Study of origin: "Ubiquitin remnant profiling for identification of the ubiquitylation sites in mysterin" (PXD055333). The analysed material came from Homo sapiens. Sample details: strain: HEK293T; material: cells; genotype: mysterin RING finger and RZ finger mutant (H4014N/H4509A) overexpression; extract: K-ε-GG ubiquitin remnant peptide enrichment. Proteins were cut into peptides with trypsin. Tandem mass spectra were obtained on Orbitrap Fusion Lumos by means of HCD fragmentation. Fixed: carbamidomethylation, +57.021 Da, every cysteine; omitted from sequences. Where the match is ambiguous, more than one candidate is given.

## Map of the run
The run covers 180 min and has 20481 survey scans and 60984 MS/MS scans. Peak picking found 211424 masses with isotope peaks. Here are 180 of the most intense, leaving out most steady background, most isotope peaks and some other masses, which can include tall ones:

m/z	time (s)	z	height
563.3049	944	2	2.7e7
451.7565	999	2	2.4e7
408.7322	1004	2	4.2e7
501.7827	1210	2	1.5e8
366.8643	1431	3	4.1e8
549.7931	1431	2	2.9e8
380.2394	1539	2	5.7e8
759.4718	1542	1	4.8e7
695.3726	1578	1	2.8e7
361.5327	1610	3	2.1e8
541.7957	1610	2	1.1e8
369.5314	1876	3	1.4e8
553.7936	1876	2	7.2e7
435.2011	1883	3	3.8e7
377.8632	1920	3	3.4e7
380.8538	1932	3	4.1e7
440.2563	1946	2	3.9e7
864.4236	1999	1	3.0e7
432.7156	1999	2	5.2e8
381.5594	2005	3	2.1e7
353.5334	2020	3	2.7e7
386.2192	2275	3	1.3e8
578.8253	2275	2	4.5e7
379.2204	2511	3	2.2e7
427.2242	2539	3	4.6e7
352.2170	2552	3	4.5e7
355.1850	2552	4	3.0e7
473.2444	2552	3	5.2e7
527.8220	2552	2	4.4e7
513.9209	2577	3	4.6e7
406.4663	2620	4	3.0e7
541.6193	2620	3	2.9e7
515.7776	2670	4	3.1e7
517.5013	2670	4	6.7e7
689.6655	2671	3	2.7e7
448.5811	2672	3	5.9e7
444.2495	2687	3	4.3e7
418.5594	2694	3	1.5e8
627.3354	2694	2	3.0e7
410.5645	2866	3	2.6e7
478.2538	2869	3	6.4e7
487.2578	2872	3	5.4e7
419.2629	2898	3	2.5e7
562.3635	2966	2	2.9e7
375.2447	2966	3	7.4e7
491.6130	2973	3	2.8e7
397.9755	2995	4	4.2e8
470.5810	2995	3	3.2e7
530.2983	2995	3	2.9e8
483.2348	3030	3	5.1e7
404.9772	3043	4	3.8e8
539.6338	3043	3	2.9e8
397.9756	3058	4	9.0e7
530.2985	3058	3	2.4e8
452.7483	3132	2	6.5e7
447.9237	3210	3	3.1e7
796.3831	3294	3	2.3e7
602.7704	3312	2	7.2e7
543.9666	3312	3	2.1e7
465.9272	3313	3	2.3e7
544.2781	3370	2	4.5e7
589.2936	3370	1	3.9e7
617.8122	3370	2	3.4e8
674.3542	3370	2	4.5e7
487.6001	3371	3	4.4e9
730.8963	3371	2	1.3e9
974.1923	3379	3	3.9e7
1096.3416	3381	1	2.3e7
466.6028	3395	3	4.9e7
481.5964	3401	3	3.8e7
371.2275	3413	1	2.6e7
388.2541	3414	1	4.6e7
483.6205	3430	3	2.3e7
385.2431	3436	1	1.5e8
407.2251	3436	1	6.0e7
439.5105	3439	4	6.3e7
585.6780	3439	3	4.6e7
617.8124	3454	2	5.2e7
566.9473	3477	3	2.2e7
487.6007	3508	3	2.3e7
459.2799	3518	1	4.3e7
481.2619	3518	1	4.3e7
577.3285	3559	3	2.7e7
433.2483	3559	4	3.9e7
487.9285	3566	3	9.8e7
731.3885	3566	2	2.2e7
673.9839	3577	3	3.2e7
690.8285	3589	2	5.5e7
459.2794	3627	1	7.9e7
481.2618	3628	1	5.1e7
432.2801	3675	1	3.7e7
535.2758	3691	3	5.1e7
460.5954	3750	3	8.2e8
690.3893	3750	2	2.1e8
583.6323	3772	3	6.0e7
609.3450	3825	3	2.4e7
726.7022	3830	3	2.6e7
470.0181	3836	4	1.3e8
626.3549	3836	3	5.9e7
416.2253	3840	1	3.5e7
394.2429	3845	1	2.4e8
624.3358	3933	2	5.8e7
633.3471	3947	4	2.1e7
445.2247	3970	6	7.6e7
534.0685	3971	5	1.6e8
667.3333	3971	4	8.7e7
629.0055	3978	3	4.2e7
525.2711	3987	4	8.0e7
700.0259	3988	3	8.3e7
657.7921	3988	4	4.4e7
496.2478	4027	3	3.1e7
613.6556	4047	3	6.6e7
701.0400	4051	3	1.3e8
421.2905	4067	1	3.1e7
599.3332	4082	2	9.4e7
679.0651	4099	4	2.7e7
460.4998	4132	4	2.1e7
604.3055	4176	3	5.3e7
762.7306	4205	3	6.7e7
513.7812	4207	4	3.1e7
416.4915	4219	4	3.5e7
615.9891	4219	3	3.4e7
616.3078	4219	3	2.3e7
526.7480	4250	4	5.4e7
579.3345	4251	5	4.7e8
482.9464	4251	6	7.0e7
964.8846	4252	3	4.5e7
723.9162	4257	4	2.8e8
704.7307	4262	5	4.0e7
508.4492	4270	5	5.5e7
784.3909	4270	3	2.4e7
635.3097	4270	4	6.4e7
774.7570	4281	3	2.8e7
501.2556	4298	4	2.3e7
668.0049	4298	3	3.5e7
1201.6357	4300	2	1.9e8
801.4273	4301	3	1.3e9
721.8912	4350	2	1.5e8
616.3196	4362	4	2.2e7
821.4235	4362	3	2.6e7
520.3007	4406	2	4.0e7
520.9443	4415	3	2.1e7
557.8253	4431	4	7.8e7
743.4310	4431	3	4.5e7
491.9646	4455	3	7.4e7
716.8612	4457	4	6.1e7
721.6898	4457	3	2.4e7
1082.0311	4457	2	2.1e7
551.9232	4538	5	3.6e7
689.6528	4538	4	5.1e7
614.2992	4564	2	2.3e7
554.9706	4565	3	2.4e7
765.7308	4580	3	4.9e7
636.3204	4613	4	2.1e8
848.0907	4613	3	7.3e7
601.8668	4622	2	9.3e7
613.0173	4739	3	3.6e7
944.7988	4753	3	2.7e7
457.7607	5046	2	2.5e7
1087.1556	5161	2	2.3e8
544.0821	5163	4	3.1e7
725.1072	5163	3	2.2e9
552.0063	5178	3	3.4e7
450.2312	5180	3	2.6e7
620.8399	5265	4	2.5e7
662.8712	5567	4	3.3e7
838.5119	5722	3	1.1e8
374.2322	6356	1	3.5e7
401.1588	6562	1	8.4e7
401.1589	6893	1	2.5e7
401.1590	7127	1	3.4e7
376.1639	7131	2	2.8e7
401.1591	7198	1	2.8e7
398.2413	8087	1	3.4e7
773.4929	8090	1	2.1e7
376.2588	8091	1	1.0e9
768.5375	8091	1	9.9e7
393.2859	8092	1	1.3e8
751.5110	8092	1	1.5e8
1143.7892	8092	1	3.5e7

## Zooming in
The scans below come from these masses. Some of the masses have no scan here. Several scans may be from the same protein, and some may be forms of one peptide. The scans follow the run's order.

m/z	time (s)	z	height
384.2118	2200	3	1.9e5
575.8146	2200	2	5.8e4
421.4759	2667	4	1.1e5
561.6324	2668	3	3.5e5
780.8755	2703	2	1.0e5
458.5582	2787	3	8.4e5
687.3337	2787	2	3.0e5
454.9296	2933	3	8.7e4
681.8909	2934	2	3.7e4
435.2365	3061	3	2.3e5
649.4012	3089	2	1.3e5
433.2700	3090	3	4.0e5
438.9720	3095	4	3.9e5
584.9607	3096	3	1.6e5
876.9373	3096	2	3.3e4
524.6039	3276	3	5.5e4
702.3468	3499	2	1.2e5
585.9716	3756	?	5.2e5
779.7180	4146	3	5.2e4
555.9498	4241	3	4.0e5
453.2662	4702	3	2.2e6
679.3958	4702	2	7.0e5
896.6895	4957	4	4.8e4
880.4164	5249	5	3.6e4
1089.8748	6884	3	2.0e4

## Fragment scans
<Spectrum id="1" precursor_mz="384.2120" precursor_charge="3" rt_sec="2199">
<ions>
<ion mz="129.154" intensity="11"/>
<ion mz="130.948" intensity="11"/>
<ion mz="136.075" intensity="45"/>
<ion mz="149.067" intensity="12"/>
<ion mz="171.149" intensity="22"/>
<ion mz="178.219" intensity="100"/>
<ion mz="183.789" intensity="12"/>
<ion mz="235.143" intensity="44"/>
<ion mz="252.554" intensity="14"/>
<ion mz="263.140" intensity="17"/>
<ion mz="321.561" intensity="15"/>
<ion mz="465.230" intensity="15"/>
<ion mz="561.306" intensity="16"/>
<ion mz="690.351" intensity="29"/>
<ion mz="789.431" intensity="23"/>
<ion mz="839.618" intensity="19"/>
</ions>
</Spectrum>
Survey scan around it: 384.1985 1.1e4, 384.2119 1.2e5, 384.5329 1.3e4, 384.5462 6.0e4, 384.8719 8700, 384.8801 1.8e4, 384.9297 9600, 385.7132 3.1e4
Call: VYVVEGSK(+114.04)R
Est. probability: 0.99
Labelled peaks: 136.075 imm. Y, 235.143 a(2), 263.140 b(2), 561.306 y(4), 690.351 y(5), 789.431 y(6)

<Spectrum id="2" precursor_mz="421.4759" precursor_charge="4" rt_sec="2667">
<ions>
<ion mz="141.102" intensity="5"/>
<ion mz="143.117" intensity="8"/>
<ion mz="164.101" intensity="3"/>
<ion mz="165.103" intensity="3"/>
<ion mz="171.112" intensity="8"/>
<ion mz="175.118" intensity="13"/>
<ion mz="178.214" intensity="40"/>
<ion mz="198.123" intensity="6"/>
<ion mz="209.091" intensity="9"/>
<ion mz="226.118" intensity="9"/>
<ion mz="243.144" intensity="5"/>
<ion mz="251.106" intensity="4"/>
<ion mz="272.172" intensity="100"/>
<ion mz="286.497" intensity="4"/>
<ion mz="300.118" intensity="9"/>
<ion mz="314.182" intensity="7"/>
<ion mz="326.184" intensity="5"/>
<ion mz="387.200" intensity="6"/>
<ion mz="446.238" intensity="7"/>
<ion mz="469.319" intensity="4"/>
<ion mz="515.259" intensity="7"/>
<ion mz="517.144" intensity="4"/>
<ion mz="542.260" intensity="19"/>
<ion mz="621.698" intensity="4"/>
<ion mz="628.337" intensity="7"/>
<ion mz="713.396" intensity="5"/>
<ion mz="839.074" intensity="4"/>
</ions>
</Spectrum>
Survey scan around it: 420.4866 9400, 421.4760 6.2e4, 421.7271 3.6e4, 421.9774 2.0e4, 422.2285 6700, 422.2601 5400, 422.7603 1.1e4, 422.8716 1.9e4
Call: NKPSDLGTK(+114.04)LQDPR
Est. probability: 0.99
Labelled peaks: 143.117 internal LG-CO, 171.112 internal LG, 175.118 y(1), 226.118 b(2)-NH3, 243.144 b(2), 272.172 y(2), 300.118 internal PSD, 387.200 y(3), 515.259 y(4), 542.260 b(5), 628.337 y(5)

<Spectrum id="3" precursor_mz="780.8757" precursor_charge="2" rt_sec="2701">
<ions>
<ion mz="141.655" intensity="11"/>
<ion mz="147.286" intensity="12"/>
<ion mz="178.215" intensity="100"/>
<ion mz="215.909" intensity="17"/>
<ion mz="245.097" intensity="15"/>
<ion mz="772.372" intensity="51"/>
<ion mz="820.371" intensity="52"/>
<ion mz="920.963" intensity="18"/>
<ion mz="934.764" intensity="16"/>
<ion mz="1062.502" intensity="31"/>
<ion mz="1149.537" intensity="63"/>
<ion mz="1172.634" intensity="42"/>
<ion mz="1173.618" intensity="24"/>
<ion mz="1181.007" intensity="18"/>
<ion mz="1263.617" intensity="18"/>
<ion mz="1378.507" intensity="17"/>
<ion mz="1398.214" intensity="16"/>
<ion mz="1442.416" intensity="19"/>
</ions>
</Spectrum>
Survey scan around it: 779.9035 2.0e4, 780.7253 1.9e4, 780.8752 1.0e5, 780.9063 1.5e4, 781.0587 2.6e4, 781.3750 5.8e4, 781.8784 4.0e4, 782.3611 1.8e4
Call: SPNLSK(+114.04)CGEELGR
Est. probability: 0.90
Labelled peaks: 772.372 p-NH3^2, 820.371 y(7), 1062.502 y(8), 1149.537 y(9)

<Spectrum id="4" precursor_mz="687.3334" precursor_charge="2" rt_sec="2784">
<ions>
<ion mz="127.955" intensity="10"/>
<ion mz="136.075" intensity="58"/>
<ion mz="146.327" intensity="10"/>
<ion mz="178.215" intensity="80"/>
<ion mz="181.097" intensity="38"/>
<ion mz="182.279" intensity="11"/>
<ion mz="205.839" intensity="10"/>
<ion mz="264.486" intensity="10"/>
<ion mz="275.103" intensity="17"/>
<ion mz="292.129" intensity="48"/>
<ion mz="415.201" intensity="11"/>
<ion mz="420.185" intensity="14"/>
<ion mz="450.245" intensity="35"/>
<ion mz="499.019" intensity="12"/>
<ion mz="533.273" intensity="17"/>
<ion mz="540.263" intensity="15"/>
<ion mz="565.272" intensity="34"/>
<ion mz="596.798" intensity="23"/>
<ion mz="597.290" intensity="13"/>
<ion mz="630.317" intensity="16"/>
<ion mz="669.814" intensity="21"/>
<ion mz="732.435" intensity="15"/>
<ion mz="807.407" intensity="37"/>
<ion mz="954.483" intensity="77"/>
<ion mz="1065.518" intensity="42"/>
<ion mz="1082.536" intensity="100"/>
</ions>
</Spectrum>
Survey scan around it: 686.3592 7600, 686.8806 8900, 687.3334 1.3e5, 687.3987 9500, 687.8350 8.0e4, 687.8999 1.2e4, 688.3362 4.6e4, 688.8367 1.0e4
Call: YQQFK(+114.04)DFQR
Est. probability: 0.99
Labelled peaks: 136.075 imm. Y, 275.103 b(2)-NH3, 292.129 b(2), 420.185 b(3), 450.245 y(3), 565.272 y(4), 596.798 y(8)-H2O^2, 597.290 y(8)-NH3^2, 807.407 y(5), 954.483 y(6), 1065.518 y(7)-NH3, 1082.536 y(7)

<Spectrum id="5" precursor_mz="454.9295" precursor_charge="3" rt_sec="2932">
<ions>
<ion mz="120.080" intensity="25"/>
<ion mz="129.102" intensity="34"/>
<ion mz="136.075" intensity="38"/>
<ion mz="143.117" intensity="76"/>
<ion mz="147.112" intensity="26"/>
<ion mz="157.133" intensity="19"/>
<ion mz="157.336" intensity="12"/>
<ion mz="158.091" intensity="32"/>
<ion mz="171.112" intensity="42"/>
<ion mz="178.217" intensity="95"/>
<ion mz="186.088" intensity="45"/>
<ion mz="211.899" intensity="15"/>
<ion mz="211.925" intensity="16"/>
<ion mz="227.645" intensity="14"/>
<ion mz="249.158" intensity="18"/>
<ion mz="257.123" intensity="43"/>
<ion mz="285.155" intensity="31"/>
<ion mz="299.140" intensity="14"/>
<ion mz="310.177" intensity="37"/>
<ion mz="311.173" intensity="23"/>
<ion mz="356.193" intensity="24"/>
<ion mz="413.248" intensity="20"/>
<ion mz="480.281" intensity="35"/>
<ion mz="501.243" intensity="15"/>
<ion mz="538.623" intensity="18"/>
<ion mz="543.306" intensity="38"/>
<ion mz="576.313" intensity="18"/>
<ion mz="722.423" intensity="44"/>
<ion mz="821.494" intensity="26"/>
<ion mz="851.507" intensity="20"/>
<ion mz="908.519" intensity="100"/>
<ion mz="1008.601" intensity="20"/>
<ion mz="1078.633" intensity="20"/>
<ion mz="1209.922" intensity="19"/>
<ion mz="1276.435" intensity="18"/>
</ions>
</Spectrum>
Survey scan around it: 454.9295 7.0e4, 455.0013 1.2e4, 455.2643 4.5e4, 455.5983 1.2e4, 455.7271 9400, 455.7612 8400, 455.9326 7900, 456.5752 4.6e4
Call: VANAVSVK(+114.04)GIYK
Est. probability: 0.99
Labelled peaks: 129.102 y(1)-H2O, 136.075 imm. Y, 143.117 a(2), 147.112 y(1), 158.091 internal AN-CO, 171.112 b(2), 186.088 internal AN, 257.123 internal ANA, 285.155 b(3), 310.177 y(2), 356.193 b(4), 413.248 internal K(+114.04)GI, 480.281 y(4), 576.313 internal K(+114.04)GIY, 722.423 y(5), 821.494 y(6), 908.519 y(7), 1078.633 y(9)

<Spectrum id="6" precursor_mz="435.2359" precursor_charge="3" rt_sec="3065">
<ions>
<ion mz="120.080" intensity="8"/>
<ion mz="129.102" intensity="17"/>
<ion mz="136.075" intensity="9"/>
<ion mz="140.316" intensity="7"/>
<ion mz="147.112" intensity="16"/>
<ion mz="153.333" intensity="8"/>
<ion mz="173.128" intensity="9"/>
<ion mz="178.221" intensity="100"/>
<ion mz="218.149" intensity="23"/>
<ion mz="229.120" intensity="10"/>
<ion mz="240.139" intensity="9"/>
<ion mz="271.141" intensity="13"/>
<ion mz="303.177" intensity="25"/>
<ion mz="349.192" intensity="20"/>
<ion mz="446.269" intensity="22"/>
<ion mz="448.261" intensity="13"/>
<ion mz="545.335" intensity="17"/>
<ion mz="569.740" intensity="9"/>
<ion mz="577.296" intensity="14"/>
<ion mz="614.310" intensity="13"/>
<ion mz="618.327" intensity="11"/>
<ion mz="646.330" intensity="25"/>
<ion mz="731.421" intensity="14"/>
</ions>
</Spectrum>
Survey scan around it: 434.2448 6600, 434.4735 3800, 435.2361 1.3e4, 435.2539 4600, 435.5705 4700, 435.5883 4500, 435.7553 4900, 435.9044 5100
Call: LK(+114.04)EEIEVMAK
Est. probability: 0.99
Labelled peaks: 129.102 y(1)-H2O, 147.112 y(1), 218.149 y(2), 349.192 y(3), 448.261 y(4), 577.296 y(5), 614.310 b(4)

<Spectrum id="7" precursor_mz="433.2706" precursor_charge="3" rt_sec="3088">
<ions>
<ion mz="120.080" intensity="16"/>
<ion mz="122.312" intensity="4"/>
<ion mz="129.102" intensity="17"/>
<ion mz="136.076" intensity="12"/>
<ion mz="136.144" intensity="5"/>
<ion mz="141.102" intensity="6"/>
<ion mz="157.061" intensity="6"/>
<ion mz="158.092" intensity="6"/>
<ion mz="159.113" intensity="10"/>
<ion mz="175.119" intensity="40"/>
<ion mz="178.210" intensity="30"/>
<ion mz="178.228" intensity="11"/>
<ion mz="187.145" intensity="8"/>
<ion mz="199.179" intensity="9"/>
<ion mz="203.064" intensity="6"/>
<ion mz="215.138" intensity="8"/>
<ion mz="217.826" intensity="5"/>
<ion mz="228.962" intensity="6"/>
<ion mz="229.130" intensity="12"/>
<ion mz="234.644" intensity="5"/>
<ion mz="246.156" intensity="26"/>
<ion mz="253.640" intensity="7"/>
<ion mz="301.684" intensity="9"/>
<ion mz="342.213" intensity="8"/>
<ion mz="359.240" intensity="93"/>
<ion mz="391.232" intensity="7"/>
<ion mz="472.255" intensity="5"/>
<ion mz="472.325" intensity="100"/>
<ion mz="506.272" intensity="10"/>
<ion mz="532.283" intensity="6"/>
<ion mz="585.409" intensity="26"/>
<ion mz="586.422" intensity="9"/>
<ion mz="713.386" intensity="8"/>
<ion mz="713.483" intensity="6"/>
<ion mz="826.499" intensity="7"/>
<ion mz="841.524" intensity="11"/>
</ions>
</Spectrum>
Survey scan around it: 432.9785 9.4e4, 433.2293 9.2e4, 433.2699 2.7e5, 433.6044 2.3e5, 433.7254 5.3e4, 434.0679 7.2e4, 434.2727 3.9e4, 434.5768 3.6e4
Call: LTK(+114.04)QQLILAR
Est. probability: 0.99
Labelled peaks: 158.092 y(1)-NH3, 175.119 y(1), 187.145 a(2), 215.138 b(2), 229.130 y(2)-NH3, 246.156 y(2), 342.213 y(3)-NH3, 359.240 y(3), 472.325 y(4), 585.409 y(5), 713.386 b(5), 841.524 y(7)

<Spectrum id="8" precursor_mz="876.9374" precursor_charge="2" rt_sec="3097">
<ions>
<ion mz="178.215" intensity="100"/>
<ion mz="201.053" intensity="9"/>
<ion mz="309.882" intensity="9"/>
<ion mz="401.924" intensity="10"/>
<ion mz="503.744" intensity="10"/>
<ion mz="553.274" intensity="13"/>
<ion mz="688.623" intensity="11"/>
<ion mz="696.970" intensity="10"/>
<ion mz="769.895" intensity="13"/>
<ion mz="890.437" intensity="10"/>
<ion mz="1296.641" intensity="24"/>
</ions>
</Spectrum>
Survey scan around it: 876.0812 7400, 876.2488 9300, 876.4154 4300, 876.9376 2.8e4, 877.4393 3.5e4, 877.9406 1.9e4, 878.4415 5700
Call: DVK(+114.04)GSYVSIHSSGFR
Est. probability: 0.90
Labelled peaks: 553.274 y(5), 769.895 y(13)^2, 890.437 y(8), 1296.641 y(12)

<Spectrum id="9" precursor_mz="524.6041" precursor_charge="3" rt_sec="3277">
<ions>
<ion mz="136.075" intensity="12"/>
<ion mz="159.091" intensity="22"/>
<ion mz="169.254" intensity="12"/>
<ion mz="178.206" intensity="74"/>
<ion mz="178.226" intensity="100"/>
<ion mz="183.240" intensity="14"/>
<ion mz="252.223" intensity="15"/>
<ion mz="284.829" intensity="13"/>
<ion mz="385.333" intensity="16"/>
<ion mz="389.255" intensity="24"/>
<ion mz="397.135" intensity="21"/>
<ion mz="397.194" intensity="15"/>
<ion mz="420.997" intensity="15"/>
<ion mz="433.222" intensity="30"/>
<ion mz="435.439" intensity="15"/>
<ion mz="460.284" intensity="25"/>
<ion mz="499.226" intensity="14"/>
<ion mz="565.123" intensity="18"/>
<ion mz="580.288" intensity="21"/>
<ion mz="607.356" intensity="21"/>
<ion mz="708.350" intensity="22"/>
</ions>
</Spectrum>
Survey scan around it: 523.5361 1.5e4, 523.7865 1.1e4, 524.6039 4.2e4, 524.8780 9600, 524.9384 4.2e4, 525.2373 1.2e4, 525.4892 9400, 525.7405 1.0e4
Call: RFEFQADAFAK(+114.04)K
Est. probability: 0.85
Could also be: RFEFQADAFAKK(+114.04) (prob. 0.10)
Localization is not certain.
Labelled peaks for the leading candidate: 389.255 y(2), 433.222 b(3), 460.284 y(3), 580.288 b(4), 607.356 y(4), 708.350 b(5)

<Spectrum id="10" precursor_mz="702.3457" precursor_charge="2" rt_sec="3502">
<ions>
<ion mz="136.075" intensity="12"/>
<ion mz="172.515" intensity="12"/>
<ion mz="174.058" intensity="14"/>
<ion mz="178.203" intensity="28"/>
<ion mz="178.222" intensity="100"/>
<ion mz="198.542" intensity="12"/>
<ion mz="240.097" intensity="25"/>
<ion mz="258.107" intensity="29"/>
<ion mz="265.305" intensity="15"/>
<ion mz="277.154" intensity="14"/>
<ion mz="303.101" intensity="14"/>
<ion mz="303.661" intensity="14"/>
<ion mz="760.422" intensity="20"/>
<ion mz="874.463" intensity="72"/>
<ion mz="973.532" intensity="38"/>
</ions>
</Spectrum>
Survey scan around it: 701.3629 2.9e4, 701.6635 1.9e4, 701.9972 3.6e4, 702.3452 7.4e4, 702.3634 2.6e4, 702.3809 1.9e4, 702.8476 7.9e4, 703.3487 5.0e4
Call: (+42.01)-MEQVNELK(+114.04)EK
Est. probability: 0.80
Could also be: (+42.01)-MEQVNELKEK(+114.04) (prob. 0.20)
Localization is not certain.
Labelled peaks for the leading candidate: 174.058 b(1), 303.101 b(2), 760.422 y(5), 874.463 y(6), 973.532 y(7)

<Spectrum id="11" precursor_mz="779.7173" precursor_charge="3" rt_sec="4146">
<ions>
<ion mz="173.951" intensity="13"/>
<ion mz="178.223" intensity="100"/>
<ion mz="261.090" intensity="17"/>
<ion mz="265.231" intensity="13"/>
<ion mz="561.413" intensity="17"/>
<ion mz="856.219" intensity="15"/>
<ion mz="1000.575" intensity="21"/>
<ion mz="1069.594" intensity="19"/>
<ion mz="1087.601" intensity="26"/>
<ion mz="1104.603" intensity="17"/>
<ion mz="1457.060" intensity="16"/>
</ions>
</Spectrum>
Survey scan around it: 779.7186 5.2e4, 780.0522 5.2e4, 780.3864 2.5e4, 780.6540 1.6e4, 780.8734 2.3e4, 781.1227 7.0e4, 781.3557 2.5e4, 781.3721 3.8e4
Call: MEFENK(+114.04)EDLSGTQAGLNVIK
Est. probability: 0.60
Labelled peaks: 261.090 b(2), 1000.575 y(10), 1069.594 y(11)-H2O, 1087.601 y(11)

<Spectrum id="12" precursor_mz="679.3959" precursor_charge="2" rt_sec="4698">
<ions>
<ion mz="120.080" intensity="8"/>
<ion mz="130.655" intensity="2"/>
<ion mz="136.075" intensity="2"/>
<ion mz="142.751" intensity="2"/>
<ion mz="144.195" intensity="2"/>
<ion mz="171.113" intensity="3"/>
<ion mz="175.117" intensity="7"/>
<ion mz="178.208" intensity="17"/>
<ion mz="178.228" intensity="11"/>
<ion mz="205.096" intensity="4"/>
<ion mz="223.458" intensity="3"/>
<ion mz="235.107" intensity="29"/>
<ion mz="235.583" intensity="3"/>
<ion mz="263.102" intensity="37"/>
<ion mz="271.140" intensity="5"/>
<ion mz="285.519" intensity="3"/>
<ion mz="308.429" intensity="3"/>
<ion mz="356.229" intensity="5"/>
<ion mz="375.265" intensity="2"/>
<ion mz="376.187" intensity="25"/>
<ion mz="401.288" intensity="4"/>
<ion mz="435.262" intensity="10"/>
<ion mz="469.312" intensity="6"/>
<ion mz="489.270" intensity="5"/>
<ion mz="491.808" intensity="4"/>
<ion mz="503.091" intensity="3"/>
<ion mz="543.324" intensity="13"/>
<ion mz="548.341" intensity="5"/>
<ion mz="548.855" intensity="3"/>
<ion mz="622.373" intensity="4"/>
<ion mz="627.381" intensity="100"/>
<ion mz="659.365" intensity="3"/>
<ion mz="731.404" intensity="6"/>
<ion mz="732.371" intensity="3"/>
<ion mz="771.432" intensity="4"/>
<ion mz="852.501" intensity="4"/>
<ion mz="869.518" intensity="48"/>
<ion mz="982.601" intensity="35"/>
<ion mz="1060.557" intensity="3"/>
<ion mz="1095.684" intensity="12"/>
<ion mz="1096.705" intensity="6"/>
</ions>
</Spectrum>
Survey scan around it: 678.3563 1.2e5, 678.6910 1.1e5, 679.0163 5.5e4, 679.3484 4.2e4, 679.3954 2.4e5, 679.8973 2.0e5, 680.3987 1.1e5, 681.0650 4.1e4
Call: DFLLK(+114.04)PELLR
Est. probability: 0.99
Labelled peaks: 120.080 imm. F, 175.117 y(1), 235.107 a(2), 263.102 b(2), 356.229 internal LK(+114.04), 376.187 b(3), 401.288 y(3), 435.262 y(6)^2, 469.312 internal LLK(+114.04), 489.270 b(4), 491.808 y(7)^2, 548.341 y(8)^2, 627.381 y(5), 731.404 b(5), 852.501 y(6)-NH3, 869.518 y(6), 982.601 y(7), 1095.684 y(8)

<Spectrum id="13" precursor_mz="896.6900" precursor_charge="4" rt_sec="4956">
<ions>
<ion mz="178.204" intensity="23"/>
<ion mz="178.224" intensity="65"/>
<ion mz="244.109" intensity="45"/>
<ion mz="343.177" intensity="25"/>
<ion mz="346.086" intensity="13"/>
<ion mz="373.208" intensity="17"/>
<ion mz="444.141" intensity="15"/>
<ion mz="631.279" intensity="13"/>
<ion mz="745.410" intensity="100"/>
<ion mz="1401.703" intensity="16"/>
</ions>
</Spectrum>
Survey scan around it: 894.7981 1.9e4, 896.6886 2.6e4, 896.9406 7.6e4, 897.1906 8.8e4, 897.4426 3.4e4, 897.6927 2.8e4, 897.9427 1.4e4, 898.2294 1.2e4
Call: GWVLGPNNYYSFASQQQK(+114.04)PEDTTIPSTELAK
Est. probability: 0.60
Labelled peaks: 244.109 b(2), 343.177 b(3), 373.208 y(7)^2, 745.410 y(7), 1401.703 y(13)

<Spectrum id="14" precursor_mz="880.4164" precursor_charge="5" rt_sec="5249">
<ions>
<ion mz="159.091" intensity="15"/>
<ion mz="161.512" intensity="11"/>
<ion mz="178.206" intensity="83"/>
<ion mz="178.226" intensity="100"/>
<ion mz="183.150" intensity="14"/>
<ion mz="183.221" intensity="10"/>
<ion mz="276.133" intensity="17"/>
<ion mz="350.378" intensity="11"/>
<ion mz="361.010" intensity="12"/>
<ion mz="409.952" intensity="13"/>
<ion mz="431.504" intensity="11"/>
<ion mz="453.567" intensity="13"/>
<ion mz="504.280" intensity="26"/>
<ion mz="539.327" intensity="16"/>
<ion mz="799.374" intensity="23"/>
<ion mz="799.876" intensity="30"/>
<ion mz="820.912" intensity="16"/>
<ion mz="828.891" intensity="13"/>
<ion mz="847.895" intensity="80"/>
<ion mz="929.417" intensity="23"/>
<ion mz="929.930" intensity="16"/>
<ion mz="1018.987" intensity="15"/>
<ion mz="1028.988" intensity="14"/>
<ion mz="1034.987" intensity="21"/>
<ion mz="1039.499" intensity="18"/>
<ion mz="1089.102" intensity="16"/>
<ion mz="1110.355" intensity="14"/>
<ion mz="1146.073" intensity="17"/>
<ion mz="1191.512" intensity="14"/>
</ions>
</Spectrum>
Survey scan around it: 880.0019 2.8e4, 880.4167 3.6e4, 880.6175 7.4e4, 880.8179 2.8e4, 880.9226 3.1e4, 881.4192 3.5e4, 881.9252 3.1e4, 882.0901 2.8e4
Call: FQPLTLEQHK(+114.04)GFMMEPDWPLYPPPSHACEDSLPPYK with an M+1 precursor
Est. probability: 0.60
Labelled peaks: 159.091 imm. W, 276.133 b(2), 504.280 y(4), 799.374 y(14)^2, 799.876 y(14)^2+i, 847.895 y(15)^2, 929.417 y(16)^2

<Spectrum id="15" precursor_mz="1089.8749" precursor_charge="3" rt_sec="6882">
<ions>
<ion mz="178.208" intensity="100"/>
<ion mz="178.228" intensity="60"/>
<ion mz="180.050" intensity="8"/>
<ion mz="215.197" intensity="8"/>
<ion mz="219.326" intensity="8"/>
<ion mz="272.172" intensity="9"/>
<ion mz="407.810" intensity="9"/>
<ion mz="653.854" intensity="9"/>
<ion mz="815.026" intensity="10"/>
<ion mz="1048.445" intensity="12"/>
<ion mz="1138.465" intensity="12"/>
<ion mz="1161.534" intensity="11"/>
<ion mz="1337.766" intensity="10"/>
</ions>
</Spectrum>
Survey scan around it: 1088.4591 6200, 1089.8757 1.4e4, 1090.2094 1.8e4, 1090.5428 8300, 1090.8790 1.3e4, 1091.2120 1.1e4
Call: IVLFDTLLEEYSVLNK(+114.04)DIQEDSGMEPR
Est. probability: 0.60
Labelled peaks: 272.172 y(2), 1048.445 y(9), 1161.534 y(10)

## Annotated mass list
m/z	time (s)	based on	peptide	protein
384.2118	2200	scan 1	VYVVEGSK(+114.04)R	ZMPSTE24
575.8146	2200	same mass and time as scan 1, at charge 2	VYVVEGSK(+114.04)R	ZMPSTE24
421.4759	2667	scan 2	NKPSDLGTK(+114.04)LQDPR	STIP1
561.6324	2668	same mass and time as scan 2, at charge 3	NKPSDLGTK(+114.04)LQDPR	STIP1
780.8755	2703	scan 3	SPNLSK(+114.04)CGEELGR	PSMD8
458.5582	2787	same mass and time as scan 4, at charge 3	YQQFK(+114.04)DFQR	DDX39B (or a close relative)
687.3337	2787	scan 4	YQQFK(+114.04)DFQR	DDX39B (or a close relative)
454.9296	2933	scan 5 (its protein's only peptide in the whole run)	VANAVSVK(+114.04)GIYK	CASP9 (rests on one peptide)
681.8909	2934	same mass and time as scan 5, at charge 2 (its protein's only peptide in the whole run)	VANAVSVK(+114.04)GIYK	CASP9 (rests on one peptide)
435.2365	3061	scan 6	LK(+114.04)EEIEVMAK	ZMPSTE24
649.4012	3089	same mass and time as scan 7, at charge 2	LTK(+114.04)QQLILAR	PSMD8
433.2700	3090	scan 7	LTK(+114.04)QQLILAR	PSMD8
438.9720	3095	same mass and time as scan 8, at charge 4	DVK(+114.04)GSYVSIHSSGFR	DDX39B
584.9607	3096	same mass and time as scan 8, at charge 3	DVK(+114.04)GSYVSIHSSGFR	DDX39B
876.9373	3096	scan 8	DVK(+114.04)GSYVSIHSSGFR	DDX39B
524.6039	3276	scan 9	RFEFQADAFAK(+114.04)K (site uncertain)	ZMPSTE24
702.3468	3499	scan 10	(+42.01)-MEQVNELK(+114.04)EK (site uncertain)	STIP1
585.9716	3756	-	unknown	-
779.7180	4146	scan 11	MEFENK(+114.04)EDLSGTQAGLNVIK (uncertain)	CFAP298, if the peptide is right
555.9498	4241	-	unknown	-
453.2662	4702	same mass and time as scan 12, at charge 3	DFLLK(+114.04)PELLR	DDX39B (or a close relative)
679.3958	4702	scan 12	DFLLK(+114.04)PELLR	DDX39B (or a close relative)
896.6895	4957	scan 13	GWVLGPNNYYSFASQQQK(+114.04)PEDTTIPSTELAK (uncertain)	PSMD8, if the peptide is right
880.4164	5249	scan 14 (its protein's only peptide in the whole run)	FQPLTLEQHK(+114.04)GFMMEPDWPLYPPPSHACEDSLPPYK with an M+1 precursor (uncertain)	TMEM59L, if the peptide is right (rests on one peptide)
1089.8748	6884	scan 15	IVLFDTLLEEYSVLNK(+114.04)DIQEDSGMEPR (uncertain)	ZMPSTE24, if the peptide is right

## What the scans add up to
- Scans 1, 6 and 9: 3 peptides of CAAX prenyl protease 1 homolog (ZMPSTE24, O75844). These scans cover residues 234-243, 252-260 and 413-424 of its 475 residues. Scan 15 may belong here too.
- Scans 2 and 10: 2 peptides of Stress-induced-phosphoprotein 1 (STIP1, P31948). These scans cover residues 1-10 and 161-174 of its 543 residues.
- Scans 3 and 7: 2 peptides of 26S proteasome non-ATPase regulatory subunit 8 (PSMD8, P48556). These scans cover residues 106-118 and 136-145 of its 350 residues. Scan 13 may belong here too.
- Scans 4, 8 and 12: 3 peptides of Spliceosome RNA helicase DDX39B (DDX39B, Q13838). These scans cover residues 34-58 and 330-338 of its 428 residues. 2 of the peptides could also come from a close relative.